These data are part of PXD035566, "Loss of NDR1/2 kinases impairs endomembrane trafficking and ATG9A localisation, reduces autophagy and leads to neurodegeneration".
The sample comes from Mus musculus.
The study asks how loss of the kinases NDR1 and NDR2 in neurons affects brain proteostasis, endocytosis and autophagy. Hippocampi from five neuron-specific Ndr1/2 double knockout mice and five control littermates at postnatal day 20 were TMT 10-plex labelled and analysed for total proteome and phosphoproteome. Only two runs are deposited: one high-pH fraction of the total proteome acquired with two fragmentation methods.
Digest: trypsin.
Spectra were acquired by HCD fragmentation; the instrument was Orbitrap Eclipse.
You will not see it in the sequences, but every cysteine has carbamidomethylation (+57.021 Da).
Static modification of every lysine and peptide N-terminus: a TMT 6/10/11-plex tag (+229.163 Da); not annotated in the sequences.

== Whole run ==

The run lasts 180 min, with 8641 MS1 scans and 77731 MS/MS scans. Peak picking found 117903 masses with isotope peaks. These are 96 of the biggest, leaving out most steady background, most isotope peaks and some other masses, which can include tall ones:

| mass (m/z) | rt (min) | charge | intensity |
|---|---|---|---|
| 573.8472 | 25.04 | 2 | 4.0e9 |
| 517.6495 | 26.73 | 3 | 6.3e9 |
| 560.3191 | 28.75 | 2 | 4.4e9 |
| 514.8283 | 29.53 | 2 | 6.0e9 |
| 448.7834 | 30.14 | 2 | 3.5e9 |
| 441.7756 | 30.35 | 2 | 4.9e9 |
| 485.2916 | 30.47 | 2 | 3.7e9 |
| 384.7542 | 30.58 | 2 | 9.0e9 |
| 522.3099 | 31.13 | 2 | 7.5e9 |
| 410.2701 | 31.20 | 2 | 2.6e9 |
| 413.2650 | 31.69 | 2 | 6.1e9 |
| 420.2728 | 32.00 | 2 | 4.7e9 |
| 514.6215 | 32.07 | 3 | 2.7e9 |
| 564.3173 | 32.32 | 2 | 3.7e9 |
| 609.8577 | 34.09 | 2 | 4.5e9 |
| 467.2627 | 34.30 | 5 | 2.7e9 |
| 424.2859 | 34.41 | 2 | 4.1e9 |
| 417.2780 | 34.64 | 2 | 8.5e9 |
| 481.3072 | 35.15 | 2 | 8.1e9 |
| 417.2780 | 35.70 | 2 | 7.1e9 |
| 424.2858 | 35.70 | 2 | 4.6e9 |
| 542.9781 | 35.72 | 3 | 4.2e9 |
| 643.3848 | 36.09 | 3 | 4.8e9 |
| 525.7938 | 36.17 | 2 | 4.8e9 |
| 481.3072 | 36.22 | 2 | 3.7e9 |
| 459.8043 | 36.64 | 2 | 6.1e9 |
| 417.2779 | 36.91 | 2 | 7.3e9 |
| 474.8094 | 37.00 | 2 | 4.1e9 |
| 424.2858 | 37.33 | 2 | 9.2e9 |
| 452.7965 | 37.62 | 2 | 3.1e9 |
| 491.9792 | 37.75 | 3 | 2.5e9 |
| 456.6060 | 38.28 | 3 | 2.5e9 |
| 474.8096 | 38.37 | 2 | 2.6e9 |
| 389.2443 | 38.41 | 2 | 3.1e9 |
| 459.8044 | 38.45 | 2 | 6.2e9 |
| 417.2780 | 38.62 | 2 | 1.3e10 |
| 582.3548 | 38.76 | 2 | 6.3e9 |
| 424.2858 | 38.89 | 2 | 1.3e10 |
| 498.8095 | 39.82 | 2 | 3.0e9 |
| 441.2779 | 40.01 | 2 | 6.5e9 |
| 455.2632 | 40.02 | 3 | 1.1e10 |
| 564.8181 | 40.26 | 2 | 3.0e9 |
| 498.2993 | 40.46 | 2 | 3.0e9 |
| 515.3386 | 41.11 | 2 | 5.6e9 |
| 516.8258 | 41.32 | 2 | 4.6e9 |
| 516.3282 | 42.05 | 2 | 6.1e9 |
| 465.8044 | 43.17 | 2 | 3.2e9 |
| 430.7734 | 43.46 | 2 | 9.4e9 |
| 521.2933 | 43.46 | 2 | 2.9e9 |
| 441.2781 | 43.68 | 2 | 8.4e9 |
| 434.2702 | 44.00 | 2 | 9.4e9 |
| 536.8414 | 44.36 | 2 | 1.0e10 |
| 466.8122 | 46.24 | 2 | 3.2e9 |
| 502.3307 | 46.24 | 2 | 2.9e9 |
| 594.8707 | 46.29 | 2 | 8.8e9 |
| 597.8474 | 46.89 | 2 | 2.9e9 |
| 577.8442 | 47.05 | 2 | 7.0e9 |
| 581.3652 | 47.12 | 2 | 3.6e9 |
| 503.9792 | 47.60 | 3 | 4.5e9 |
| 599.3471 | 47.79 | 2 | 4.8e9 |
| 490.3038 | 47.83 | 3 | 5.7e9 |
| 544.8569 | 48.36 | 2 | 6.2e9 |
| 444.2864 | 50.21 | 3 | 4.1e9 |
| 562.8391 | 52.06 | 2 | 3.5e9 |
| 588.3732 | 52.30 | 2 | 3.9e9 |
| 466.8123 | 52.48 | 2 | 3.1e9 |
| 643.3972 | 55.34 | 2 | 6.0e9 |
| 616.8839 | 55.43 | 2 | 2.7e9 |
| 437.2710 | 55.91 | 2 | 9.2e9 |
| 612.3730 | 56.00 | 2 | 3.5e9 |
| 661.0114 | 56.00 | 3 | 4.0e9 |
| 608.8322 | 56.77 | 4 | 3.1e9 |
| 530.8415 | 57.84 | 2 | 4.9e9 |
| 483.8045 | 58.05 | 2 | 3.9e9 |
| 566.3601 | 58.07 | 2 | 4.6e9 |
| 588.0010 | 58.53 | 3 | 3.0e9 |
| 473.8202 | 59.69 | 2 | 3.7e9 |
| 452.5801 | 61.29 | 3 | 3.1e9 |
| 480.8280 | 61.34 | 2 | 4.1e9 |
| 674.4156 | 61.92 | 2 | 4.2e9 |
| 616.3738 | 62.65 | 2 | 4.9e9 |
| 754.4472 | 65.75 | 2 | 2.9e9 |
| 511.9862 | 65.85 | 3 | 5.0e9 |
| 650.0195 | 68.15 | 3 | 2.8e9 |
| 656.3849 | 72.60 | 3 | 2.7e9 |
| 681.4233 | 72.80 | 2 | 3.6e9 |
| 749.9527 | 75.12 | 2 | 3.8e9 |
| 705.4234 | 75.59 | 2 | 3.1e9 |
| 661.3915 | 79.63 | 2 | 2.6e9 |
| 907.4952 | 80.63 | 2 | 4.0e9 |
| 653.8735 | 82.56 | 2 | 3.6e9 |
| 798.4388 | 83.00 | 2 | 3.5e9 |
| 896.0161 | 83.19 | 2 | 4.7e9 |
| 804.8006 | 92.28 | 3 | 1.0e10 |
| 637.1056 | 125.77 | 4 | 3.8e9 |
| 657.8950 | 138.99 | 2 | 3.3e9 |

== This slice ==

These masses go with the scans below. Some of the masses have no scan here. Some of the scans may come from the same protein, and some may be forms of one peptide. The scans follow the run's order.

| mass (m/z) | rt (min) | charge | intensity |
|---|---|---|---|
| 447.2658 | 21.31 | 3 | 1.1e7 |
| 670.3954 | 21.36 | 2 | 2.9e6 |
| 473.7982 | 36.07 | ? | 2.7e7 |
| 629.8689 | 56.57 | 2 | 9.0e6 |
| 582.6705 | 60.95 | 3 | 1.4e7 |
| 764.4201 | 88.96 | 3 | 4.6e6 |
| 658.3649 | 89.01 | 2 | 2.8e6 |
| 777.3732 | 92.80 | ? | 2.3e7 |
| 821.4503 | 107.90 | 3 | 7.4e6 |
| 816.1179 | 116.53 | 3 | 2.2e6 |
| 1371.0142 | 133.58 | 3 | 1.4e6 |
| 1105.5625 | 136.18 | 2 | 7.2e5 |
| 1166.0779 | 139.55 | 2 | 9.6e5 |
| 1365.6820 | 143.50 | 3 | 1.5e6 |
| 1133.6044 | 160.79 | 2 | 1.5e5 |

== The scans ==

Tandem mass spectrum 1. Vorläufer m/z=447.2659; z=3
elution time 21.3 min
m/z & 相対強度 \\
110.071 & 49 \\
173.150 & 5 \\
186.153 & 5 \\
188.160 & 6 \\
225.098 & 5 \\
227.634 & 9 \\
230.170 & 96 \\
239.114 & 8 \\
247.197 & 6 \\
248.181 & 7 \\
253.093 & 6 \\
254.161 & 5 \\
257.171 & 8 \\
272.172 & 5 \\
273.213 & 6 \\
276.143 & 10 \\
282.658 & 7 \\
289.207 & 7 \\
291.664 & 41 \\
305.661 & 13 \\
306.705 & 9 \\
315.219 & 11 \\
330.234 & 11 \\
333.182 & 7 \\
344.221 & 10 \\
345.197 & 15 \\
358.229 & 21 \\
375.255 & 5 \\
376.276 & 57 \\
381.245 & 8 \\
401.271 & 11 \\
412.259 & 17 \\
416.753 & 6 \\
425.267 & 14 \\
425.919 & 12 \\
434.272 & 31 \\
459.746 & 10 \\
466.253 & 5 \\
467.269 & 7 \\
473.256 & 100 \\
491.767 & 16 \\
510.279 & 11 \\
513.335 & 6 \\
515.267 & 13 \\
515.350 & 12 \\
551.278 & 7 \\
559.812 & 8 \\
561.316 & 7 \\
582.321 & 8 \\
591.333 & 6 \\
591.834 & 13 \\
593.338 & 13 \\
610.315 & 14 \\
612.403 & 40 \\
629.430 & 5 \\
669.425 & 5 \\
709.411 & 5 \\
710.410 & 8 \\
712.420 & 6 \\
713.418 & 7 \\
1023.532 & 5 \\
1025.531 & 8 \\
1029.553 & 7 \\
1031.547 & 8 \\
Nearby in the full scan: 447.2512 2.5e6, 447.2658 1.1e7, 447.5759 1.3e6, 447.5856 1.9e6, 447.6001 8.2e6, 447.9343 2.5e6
What each peak is:
376.276	y1 +K
629.430	y3 +PR
315.219	y3^2
434.272	y5^2 +HT
358.229	b1 +Q
473.256	b2 +N(+0.98)
610.315	b3 +H
305.661	b3^2
515.350	y2-17
612.403	y3-17
306.705	y3-17^2
425.267	y5-18^2
330.234	a1
582.321	a3
225.098	N(+0.98)H-28 internal
239.114	HT internal
253.093	N(+0.98)H internal
254.161	PR internal
110.071	immonium H
230.170	intact tag
Peptide: QN(+0.98)HTPRK (90%)

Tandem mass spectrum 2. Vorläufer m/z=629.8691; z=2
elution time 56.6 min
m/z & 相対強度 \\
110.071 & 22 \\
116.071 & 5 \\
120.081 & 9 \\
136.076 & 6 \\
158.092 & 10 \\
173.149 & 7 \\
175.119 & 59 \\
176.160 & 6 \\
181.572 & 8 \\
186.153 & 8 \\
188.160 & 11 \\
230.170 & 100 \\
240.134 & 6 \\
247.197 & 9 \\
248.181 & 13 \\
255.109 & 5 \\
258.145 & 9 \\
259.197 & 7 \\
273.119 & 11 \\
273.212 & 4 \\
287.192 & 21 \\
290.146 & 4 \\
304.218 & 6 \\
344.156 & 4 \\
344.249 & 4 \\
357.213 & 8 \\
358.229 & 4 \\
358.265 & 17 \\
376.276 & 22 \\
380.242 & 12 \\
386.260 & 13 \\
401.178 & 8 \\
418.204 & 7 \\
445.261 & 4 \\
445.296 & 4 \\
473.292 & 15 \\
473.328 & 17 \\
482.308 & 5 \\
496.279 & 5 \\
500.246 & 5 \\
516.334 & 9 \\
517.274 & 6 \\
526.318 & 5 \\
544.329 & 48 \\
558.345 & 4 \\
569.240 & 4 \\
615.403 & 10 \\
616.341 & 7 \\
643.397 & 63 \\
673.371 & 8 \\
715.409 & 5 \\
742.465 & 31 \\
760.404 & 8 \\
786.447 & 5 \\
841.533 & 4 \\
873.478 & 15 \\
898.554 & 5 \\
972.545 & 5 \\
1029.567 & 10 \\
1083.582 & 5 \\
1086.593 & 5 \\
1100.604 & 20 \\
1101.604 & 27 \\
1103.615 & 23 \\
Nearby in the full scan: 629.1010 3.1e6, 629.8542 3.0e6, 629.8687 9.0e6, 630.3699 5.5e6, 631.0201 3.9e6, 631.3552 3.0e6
What each peak is:
175.119	y1 +R
290.146	y2 +D
418.204	y4 +GA
517.274	y5 +V
616.341	y6 +V
715.409	y7 +V
786.447	y8 +A
873.478	y9 +S
972.545	y10 +V
287.192	b1 +G
386.260	b2 +V
473.292	b3 +S
544.329	b4 +A
643.397	b5 +V
742.465	b6 +V
841.533	b7 +V
898.554	b8 +G
158.092	y1-17
273.119	y2-17
344.156	y3-17
401.178	y4-17
500.246	y5-17
526.318	b4-18
259.197	a1
358.265	a2
445.296	a3
516.334	a4
615.403	a5
240.134	VSA-18 internal
258.145	VSA internal
357.213	VSAV internal
230.170	intact tag
Peptide: GVSAVVVGADR (99%)

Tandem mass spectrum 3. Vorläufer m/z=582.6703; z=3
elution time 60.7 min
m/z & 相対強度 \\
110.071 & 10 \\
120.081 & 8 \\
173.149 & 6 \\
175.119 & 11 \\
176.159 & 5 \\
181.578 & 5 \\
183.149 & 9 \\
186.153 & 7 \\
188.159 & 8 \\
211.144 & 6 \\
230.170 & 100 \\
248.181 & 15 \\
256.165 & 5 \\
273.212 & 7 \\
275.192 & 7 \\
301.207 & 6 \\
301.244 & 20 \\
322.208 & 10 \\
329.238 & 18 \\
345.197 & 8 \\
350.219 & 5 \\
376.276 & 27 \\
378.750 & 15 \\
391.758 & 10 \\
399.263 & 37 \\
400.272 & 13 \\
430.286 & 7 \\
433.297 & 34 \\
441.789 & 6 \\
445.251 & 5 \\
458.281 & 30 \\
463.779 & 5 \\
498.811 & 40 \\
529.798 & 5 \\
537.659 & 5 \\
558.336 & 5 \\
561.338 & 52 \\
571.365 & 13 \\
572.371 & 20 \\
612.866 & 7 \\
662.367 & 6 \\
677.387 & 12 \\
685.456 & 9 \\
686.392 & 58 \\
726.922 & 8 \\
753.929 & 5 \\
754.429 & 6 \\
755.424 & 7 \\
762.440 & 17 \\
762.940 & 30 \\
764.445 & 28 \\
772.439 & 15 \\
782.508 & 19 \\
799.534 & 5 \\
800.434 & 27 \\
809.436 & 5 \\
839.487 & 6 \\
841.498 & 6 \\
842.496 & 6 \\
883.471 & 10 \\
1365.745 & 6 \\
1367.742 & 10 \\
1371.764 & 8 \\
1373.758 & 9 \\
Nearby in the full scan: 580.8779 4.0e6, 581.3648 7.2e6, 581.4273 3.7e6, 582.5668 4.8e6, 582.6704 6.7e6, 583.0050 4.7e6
What each peak is:
376.276	y1 +K
433.297	y2 +G
799.534	y5 +PLR
400.272	y5^2
329.238	b1 +V
458.281	b2 +E
571.365	b3 +L
686.392	b4 +D
800.434	b5 +N
572.371	y3-17
685.456	y4-17
782.508	y5-17
391.758	y5-17^2
883.471	b6-64
301.244	a1
430.286	a2
772.439	a5
561.338	prec-64^3
230.170	intact tag
Peptide: VELDNM(+15.99)PLRGK (99%)

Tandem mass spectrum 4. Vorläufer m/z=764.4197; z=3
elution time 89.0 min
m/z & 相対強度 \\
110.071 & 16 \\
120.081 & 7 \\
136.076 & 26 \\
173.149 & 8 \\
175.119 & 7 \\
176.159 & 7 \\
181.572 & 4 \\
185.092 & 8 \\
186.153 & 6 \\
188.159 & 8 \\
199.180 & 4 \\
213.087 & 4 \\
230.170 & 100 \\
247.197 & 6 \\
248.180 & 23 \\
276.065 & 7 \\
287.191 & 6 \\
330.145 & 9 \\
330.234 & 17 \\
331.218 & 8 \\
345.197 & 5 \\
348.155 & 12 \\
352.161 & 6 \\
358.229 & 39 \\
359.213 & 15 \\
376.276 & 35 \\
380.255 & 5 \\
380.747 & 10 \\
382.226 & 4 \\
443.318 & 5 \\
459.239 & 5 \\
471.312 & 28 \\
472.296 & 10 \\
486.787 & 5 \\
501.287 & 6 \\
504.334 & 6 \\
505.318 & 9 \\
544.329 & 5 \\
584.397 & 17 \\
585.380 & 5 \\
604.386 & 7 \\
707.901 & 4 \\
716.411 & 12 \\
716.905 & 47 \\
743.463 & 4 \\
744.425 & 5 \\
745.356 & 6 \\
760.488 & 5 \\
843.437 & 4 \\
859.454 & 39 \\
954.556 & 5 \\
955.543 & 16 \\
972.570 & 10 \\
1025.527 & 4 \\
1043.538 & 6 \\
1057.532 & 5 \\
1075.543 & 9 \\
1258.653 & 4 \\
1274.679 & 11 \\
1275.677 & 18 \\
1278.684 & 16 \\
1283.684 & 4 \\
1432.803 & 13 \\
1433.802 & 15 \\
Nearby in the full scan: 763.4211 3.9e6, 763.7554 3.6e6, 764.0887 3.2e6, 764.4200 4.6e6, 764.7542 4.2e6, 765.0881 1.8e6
What each peak is: -
Peptide: no confident match

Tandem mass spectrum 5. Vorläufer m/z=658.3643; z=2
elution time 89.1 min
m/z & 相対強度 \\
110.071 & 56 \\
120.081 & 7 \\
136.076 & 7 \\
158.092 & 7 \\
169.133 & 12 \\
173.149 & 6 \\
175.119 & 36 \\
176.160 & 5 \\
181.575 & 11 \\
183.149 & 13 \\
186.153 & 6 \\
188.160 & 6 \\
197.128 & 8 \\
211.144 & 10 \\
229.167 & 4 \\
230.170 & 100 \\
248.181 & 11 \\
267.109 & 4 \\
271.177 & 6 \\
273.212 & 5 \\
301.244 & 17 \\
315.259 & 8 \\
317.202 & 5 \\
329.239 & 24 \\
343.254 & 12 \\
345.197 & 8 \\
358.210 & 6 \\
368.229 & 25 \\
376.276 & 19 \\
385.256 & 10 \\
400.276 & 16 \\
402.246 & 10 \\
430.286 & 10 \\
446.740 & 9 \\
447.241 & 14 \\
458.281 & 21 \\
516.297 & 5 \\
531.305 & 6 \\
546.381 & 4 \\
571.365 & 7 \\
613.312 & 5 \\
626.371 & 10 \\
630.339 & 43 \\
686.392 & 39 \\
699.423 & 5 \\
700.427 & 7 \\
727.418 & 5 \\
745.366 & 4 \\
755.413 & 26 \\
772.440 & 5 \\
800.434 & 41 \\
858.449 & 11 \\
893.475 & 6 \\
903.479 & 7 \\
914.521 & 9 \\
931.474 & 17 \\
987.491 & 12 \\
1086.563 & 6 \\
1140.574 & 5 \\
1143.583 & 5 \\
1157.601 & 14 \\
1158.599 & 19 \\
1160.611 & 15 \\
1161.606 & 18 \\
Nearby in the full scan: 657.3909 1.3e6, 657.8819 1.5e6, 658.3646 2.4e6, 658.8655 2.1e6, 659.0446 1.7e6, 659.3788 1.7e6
Against scan 3, the neutral mass is about 430.28 Da lighter. Shared peaks include scan 3's b1, b2, b3, b4 and b5.
What each peak is:
175.119	y1 +R
385.256	y3 +PL
516.297	y4 +M
630.339	y5 +N
745.366	y6 +D
858.449	y7 +L
987.491	y8 +E
329.239	b1 +V
458.281	b2 +E
571.365	b3 +L
686.392	b4 +D
800.434	b5 +N
931.474	b6 +M
158.092	y1-17
271.177	y2-17
368.229	y3-17
613.312	y5-17
301.244	a1
430.286	a2
772.440	a5
903.479	a6
230.170	intact tag
Peptide: VELDNMPLR (99%)

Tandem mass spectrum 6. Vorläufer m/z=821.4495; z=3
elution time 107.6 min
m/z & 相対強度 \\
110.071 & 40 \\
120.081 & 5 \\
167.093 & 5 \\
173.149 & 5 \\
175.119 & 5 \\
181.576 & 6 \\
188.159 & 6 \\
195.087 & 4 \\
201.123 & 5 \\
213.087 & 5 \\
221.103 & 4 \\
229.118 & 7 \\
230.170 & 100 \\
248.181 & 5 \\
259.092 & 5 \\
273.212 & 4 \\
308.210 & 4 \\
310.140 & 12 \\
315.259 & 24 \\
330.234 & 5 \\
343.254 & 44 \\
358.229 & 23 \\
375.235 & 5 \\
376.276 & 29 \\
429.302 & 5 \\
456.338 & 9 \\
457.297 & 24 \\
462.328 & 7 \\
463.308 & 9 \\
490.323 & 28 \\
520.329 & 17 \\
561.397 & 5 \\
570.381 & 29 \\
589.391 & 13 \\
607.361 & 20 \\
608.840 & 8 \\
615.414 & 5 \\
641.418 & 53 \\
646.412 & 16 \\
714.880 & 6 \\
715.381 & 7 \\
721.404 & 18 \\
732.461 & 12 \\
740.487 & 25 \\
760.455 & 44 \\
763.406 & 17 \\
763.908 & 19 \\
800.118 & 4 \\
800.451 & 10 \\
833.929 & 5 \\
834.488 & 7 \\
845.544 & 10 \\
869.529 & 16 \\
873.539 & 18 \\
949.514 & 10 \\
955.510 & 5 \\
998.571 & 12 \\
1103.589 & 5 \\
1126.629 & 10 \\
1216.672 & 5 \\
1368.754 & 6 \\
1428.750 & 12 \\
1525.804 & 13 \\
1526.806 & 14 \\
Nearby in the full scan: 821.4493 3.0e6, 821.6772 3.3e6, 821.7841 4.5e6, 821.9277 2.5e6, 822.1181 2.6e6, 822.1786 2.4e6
What each peak is:
376.276	y1 +K
343.254	b1 +L
490.323	b2 +F
589.391	b3 +V
646.412	b4 +G
760.455	b5 +N
873.539	b6 +L
615.414	y3-64
1103.589	y7-64
1216.672	y8-64
1428.750	y10-64
1525.804	y11-64
315.259	a1
462.328	a2
561.397	a3
732.461	a5
845.544	a6
800.118	prec-64^3
310.140	PPD internal
120.081	immonium F
230.170	intact tag
800.451	prec-64^3 M+1
1526.806	y11-64 M+1
Peptide: LFVGNLPPDITEEEM(+15.99)RK (90%)

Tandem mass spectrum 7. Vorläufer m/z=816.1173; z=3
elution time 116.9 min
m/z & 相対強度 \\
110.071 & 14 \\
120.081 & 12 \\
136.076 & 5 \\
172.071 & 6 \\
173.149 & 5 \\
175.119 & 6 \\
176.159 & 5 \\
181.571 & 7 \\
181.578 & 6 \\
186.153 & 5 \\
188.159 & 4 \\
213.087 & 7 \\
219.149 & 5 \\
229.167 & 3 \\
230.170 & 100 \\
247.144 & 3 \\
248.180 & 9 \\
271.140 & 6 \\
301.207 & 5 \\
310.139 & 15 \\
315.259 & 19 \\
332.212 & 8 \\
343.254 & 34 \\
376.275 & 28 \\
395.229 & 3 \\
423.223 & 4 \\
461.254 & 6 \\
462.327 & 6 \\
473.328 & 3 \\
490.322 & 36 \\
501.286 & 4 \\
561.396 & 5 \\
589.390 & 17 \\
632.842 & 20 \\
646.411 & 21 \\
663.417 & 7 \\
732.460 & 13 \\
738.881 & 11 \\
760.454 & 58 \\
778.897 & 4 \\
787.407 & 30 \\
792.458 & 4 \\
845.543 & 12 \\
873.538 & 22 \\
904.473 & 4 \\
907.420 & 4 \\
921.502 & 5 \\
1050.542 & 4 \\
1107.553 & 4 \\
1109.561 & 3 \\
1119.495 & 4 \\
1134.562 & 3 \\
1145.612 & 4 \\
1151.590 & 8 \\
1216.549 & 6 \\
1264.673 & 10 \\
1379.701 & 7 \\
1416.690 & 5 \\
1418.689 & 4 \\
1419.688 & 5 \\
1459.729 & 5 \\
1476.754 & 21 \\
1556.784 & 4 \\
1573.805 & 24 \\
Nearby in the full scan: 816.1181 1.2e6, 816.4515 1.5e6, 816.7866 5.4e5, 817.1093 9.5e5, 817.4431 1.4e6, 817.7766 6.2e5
Relative to scan 6, this peptide measures about 16.00 Da lighter. The peaks in common include scan 6's b1, b2, b3, b4, b5, b6 and y1.
What each peak is:
376.275	y1 +K
663.417	y3 +MR
332.212	y3^2
792.458	y4 +E
921.502	y5 +E
461.254	y5^2
1050.542	y6 +E
1151.590	y7 +T
1264.673	y8 +I
632.842	y8^2
1379.701	y9 +D
1476.754	y10 +P
738.881	y10^2
1573.805	y11 +P
787.407	y11^2
343.254	b1 +L
490.322	b2 +F
589.390	b3 +V
646.411	b4 +G
760.454	b5 +N
873.538	b6 +L
904.473	y5-17
1134.562	y7-17
1459.729	y10-17
1556.784	y11-17
778.897	y11-17^2
315.259	a1
462.327	a2
561.396	a3
732.460	a5
845.543	a6
172.071	GN internal
213.087	PD internal
219.149	FV-28 internal
247.144	FV internal
271.140	VGN internal
310.139	PPD internal
423.223	LPPD internal
120.081	immonium F
230.170	intact tag
Peptide: LFVGNLPPDITEEEMRK (99%)

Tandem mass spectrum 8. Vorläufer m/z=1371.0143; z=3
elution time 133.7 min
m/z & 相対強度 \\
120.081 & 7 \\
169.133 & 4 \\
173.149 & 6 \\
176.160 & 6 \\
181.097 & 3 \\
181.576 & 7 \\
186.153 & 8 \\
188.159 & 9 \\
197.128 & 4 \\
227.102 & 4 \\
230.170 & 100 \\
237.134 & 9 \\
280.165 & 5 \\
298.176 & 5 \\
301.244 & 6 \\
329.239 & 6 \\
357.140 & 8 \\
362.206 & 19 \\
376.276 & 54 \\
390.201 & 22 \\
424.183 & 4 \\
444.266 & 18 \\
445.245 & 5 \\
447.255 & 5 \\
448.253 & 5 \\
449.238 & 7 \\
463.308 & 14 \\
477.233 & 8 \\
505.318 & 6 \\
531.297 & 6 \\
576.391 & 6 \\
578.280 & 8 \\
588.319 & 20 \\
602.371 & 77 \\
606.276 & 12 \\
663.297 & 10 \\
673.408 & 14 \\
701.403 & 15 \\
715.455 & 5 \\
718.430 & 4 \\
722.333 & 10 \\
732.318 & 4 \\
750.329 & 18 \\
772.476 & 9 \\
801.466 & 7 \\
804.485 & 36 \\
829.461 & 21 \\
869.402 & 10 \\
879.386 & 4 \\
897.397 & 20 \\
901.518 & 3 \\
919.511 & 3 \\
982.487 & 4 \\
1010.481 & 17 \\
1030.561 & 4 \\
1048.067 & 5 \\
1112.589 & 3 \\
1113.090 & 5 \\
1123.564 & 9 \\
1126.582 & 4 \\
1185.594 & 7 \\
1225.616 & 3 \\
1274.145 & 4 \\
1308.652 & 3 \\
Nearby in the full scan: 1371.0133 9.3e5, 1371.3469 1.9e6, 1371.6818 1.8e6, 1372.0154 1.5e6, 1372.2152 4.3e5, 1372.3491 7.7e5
What each peak is:
376.276	y1 +K
505.318	y2 +E
602.371	y3 +P
715.455	y4 +L
772.476	y5 +G
901.518	y6 +E
1030.561	y7 +E
390.201	b1 +C
477.233	b2 +S
606.276	b3 +E
663.297	b4 +G
750.329	b5 +S
897.397	b6 +F
1010.481	b7 +L
1123.564	b8 +L
732.318	b5-18
879.386	b6-18
362.206	a1
449.238	a2
578.280	a3
722.333	a5
869.402	a6
982.487	a7
169.133	PV-28 internal
197.128	PV internal
227.102	EP internal
280.165	PVT-18 internal
298.176	PVT internal
120.081	immonium F
230.170	intact tag
Peptide: CSEGSFLLTTFPRPVTVEPM(+15.99)DQLDDEEGLPEK (90%)

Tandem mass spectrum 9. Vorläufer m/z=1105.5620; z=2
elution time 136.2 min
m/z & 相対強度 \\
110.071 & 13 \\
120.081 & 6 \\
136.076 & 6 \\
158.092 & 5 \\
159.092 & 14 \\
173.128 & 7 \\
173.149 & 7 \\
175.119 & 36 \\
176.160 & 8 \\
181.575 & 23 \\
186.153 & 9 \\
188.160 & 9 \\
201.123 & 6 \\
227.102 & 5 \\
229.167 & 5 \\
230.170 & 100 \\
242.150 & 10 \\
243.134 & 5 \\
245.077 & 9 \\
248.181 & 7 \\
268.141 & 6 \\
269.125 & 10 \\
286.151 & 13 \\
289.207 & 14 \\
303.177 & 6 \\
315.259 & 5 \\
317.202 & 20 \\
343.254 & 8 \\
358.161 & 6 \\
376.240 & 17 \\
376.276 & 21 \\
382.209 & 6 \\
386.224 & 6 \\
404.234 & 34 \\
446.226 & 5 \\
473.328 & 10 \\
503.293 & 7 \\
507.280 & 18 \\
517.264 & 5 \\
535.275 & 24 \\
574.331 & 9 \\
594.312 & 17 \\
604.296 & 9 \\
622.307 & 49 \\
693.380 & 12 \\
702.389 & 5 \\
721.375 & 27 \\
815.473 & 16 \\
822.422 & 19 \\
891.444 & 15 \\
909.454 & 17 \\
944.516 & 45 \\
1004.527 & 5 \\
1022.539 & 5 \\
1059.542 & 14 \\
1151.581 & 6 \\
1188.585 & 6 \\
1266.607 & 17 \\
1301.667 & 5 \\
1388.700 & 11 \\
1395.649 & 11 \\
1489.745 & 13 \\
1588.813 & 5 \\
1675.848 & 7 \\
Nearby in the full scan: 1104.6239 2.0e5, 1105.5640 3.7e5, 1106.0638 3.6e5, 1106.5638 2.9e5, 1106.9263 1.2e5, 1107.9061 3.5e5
What each peak is:
175.119	y1 +R
303.177	y2 +Q
503.293	y4 +SI
574.331	y5 +A
702.389	y6 +Q
815.473	y7 +L
944.516	y8 +E
1059.542	y9 +D
1188.585	y10 +E
1301.667	y11 +L
1388.700	y12 +S
1489.745	y13 +T
1588.813	y14 +V
1675.848	y15 +S
317.202	b1 +S
404.234	b2 +S
535.275	b3 +M
622.307	b4 +S
721.375	b5 +V
822.422	b6 +T
909.454	b7 +S
1022.539	b8 +L
1151.581	b9 +E
1266.607	b10 +D
1395.649	b11 +E
158.092	y1-17
286.151	y2-17
386.224	b2-18
517.264	b3-18
604.296	b4-18
891.444	b7-18
1004.527	b8-18
289.207	a1
376.240	a2
507.280	a3
594.312	a4
693.380	a5
173.128	VT-28 internal
201.123	VT internal
242.150	LQ internal
243.134	LE internal
245.077	ED internal
358.161	LED internal
230.170	intact tag
Peptide: SSMSVTSLEDELQASIQR (99%)

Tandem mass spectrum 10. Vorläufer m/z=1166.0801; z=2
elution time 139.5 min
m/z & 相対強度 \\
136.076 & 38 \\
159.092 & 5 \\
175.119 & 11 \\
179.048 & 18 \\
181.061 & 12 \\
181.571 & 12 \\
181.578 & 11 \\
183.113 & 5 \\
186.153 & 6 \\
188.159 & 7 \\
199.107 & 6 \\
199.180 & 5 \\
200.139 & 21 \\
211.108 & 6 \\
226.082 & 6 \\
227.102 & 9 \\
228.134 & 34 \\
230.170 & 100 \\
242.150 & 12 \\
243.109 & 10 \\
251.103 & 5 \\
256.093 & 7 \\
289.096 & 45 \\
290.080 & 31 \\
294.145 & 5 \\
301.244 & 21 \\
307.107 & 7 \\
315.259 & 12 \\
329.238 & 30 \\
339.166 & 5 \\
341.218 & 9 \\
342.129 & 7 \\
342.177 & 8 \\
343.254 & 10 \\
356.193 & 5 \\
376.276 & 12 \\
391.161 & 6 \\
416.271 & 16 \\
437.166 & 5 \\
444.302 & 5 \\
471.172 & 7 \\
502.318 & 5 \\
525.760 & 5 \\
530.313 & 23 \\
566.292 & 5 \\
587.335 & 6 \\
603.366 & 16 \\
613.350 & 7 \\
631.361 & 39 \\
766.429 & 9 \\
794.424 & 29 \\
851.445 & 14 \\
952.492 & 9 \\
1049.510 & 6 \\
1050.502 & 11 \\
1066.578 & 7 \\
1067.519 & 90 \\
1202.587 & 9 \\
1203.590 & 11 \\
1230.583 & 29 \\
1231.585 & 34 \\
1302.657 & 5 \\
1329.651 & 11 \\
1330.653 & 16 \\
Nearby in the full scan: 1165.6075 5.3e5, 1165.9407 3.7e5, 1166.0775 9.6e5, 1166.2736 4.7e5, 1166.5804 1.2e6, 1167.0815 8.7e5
What each peak is:
179.048	y1 +C
307.107	y2 +Q
329.238	b1 +V
416.271	b2 +S
530.313	b3 +N
631.361	b4 +T
794.424	b5 +Y
851.445	b6 +G
952.492	b7 +T
1067.519	b8 +D
1230.583	b9 +Y
1329.651	b10 +V
289.096	y2-18
290.080	y2-17
613.350	b4-18
1049.510	b8-18
1050.502	b8-17
301.244	a1
502.318	a3
603.366	a4
766.429	a5
1202.587	a9
200.139	VQ-28 internal
228.134	VQ internal
242.150	LQ internal
243.109	QN internal
341.218	LNL internal
342.177	VQN internal
356.193	QNL internal
437.166	YGTD internal
136.076	immonium Y
230.170	intact tag
1203.590	a9 M+1
1231.585	b9 M+1
1330.653	b10 M+1
Peptide: VSNTYGTDYVQNLNLLQC (99%)

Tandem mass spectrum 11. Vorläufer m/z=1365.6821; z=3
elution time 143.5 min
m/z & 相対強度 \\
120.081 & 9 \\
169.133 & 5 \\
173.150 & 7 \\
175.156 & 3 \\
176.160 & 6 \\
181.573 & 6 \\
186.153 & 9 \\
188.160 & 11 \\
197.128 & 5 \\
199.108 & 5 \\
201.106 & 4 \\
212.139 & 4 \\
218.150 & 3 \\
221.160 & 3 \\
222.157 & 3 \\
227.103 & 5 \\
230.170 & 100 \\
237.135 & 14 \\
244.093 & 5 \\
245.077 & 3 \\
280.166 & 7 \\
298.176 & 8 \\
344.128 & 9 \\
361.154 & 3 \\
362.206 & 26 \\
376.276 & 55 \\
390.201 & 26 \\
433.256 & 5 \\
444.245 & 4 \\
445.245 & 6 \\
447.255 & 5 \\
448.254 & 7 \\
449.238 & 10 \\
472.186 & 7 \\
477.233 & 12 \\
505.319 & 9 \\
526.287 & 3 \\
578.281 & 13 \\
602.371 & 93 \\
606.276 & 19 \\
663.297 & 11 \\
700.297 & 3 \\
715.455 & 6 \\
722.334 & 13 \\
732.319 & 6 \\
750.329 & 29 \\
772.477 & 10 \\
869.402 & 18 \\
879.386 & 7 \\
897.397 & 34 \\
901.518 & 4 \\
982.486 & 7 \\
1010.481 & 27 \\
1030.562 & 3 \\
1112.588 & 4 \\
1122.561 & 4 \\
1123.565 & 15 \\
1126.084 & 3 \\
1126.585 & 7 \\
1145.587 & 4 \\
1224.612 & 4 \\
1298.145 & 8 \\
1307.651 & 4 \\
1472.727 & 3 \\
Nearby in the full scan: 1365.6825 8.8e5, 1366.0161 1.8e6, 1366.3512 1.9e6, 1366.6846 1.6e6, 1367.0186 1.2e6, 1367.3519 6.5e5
Relative to scan 8, this peptide measures about 16.00 Da lighter. Shared peaks include scan 8's b8, y1, y2, y3, y4, y5, y6 and y7.
What each peak is:
376.276	y1 +K
505.319	y2 +E
602.371	y3 +P
715.455	y4 +L
772.477	y5 +G
901.518	y6 +E
1030.562	y7 +E
1145.587	y8 +D
390.201	b1 +C
477.233	b2 +S
606.276	b3 +E
663.297	b4 +G
750.329	b5 +S
897.397	b6 +F
1010.481	b7 +L
1123.565	b8 +L
1224.612	b9 +T
1472.727	b11 +TF
1126.084	b18^2
732.319	b5-18
879.386	b6-18
1307.651	b10-18
362.206	a1
449.238	a2
578.281	a3
722.334	a5
869.402	a6
982.486	a7
169.133	PV-28 internal
197.128	PV internal
199.108	EP-28 internal
227.103	EP internal
244.093	DQ internal
245.077	DE internal
280.166	PVT-18 internal
298.176	PVT internal
344.128	PMD internal
472.186	PMDQ internal
526.287	PVTVE internal
700.297	PMDQLD internal
120.081	immonium F
230.170	intact tag
1126.585	b18^2 M+1
Peptide: CSEGSFLLTTFPRPVTVEPMDQLDDEEGLPEK (99%)

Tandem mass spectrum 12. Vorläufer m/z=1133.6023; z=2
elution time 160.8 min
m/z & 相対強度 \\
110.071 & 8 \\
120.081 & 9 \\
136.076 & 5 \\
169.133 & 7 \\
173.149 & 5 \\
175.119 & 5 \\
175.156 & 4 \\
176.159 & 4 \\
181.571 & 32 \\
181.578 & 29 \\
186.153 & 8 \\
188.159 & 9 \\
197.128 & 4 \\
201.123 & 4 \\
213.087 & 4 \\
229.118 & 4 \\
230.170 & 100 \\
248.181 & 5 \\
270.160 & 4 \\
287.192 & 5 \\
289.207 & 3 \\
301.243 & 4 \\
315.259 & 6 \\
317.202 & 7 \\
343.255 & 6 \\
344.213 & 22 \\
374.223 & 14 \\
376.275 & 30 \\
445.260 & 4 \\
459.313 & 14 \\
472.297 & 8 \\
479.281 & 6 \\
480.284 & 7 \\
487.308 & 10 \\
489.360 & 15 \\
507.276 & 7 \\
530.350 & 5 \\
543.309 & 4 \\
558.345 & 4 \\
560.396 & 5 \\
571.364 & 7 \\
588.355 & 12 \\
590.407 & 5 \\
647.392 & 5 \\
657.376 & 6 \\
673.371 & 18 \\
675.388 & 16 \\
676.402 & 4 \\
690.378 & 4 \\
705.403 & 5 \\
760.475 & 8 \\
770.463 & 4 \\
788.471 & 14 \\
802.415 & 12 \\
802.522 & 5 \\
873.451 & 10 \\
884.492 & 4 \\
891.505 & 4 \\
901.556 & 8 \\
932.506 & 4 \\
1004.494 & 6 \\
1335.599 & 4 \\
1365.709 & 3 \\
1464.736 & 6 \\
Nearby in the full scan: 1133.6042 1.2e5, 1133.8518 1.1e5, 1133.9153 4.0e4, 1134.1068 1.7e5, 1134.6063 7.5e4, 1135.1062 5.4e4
What each peak is:
376.275	y1 +K
489.360	y2 +L
590.407	y3 +T
287.192	b1 +G
445.260	b3 +TG
558.345	b4 +L
673.371	b5 +D
802.415	b6 +E
873.451	b7 +A
1335.599	b10 +M(+15.99)EW
530.350	a4
230.170	intact tag
Peptide: GTGLDEAM(+15.99)EWLVETLK (98%)
Probable second peptide in the scan: SGITSLLFGEDDLEALK/2 at m/z 1133.63, with b2 374.223, b3 487.308, y3 560.396, b4 588.355, b5 675.388, b6 788.471, y5 802.522, b7 901.556, y10 1365.709, b12 1464.736

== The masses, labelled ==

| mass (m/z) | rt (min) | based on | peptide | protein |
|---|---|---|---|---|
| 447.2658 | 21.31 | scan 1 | QN(+0.98)HTPRK | Nono |
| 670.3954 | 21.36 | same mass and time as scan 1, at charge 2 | QN(+0.98)HTPRK | Nono |
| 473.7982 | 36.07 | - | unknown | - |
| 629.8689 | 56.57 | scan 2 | GVSAVVVGADR | Mri1 |
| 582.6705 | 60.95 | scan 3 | VELDNM(+15.99)PLRGK | Nono |
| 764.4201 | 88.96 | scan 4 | unknown | - |
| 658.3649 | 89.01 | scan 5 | VELDNMPLR | Nono |
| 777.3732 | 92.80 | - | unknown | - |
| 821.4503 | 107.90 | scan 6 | LFVGNLPPDITEEEM(+15.99)RK | Nono |
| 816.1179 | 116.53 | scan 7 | LFVGNLPPDITEEEMRK | Nono |
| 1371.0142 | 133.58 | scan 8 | CSEGSFLLTTFPRPVTVEPM(+15.99)DQLDDEEGLPEK | Nono |
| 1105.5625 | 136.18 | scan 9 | SSMSVTSLEDELQASIQR | Sfxn1 |
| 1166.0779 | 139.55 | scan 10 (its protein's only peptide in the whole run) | VSNTYGTDYVQNLNLLQC | Mtnd4l (rests on one peptide) |
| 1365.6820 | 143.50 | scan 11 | CSEGSFLLTTFPRPVTVEPMDQLDDEEGLPEK | Nono |
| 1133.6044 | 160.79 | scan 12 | GTGLDEAM(+15.99)EWLVETLK | Arl1 |

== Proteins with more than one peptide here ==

- Scans 1, 3, 5, 6, 7, 8 and 11: 5 peptides of Non-POU domain-containing octamer-binding protein (Nono, Q99K48). These scans cover residues 12-18, 78-94, 129-139 and 210-241 of its 473 residues.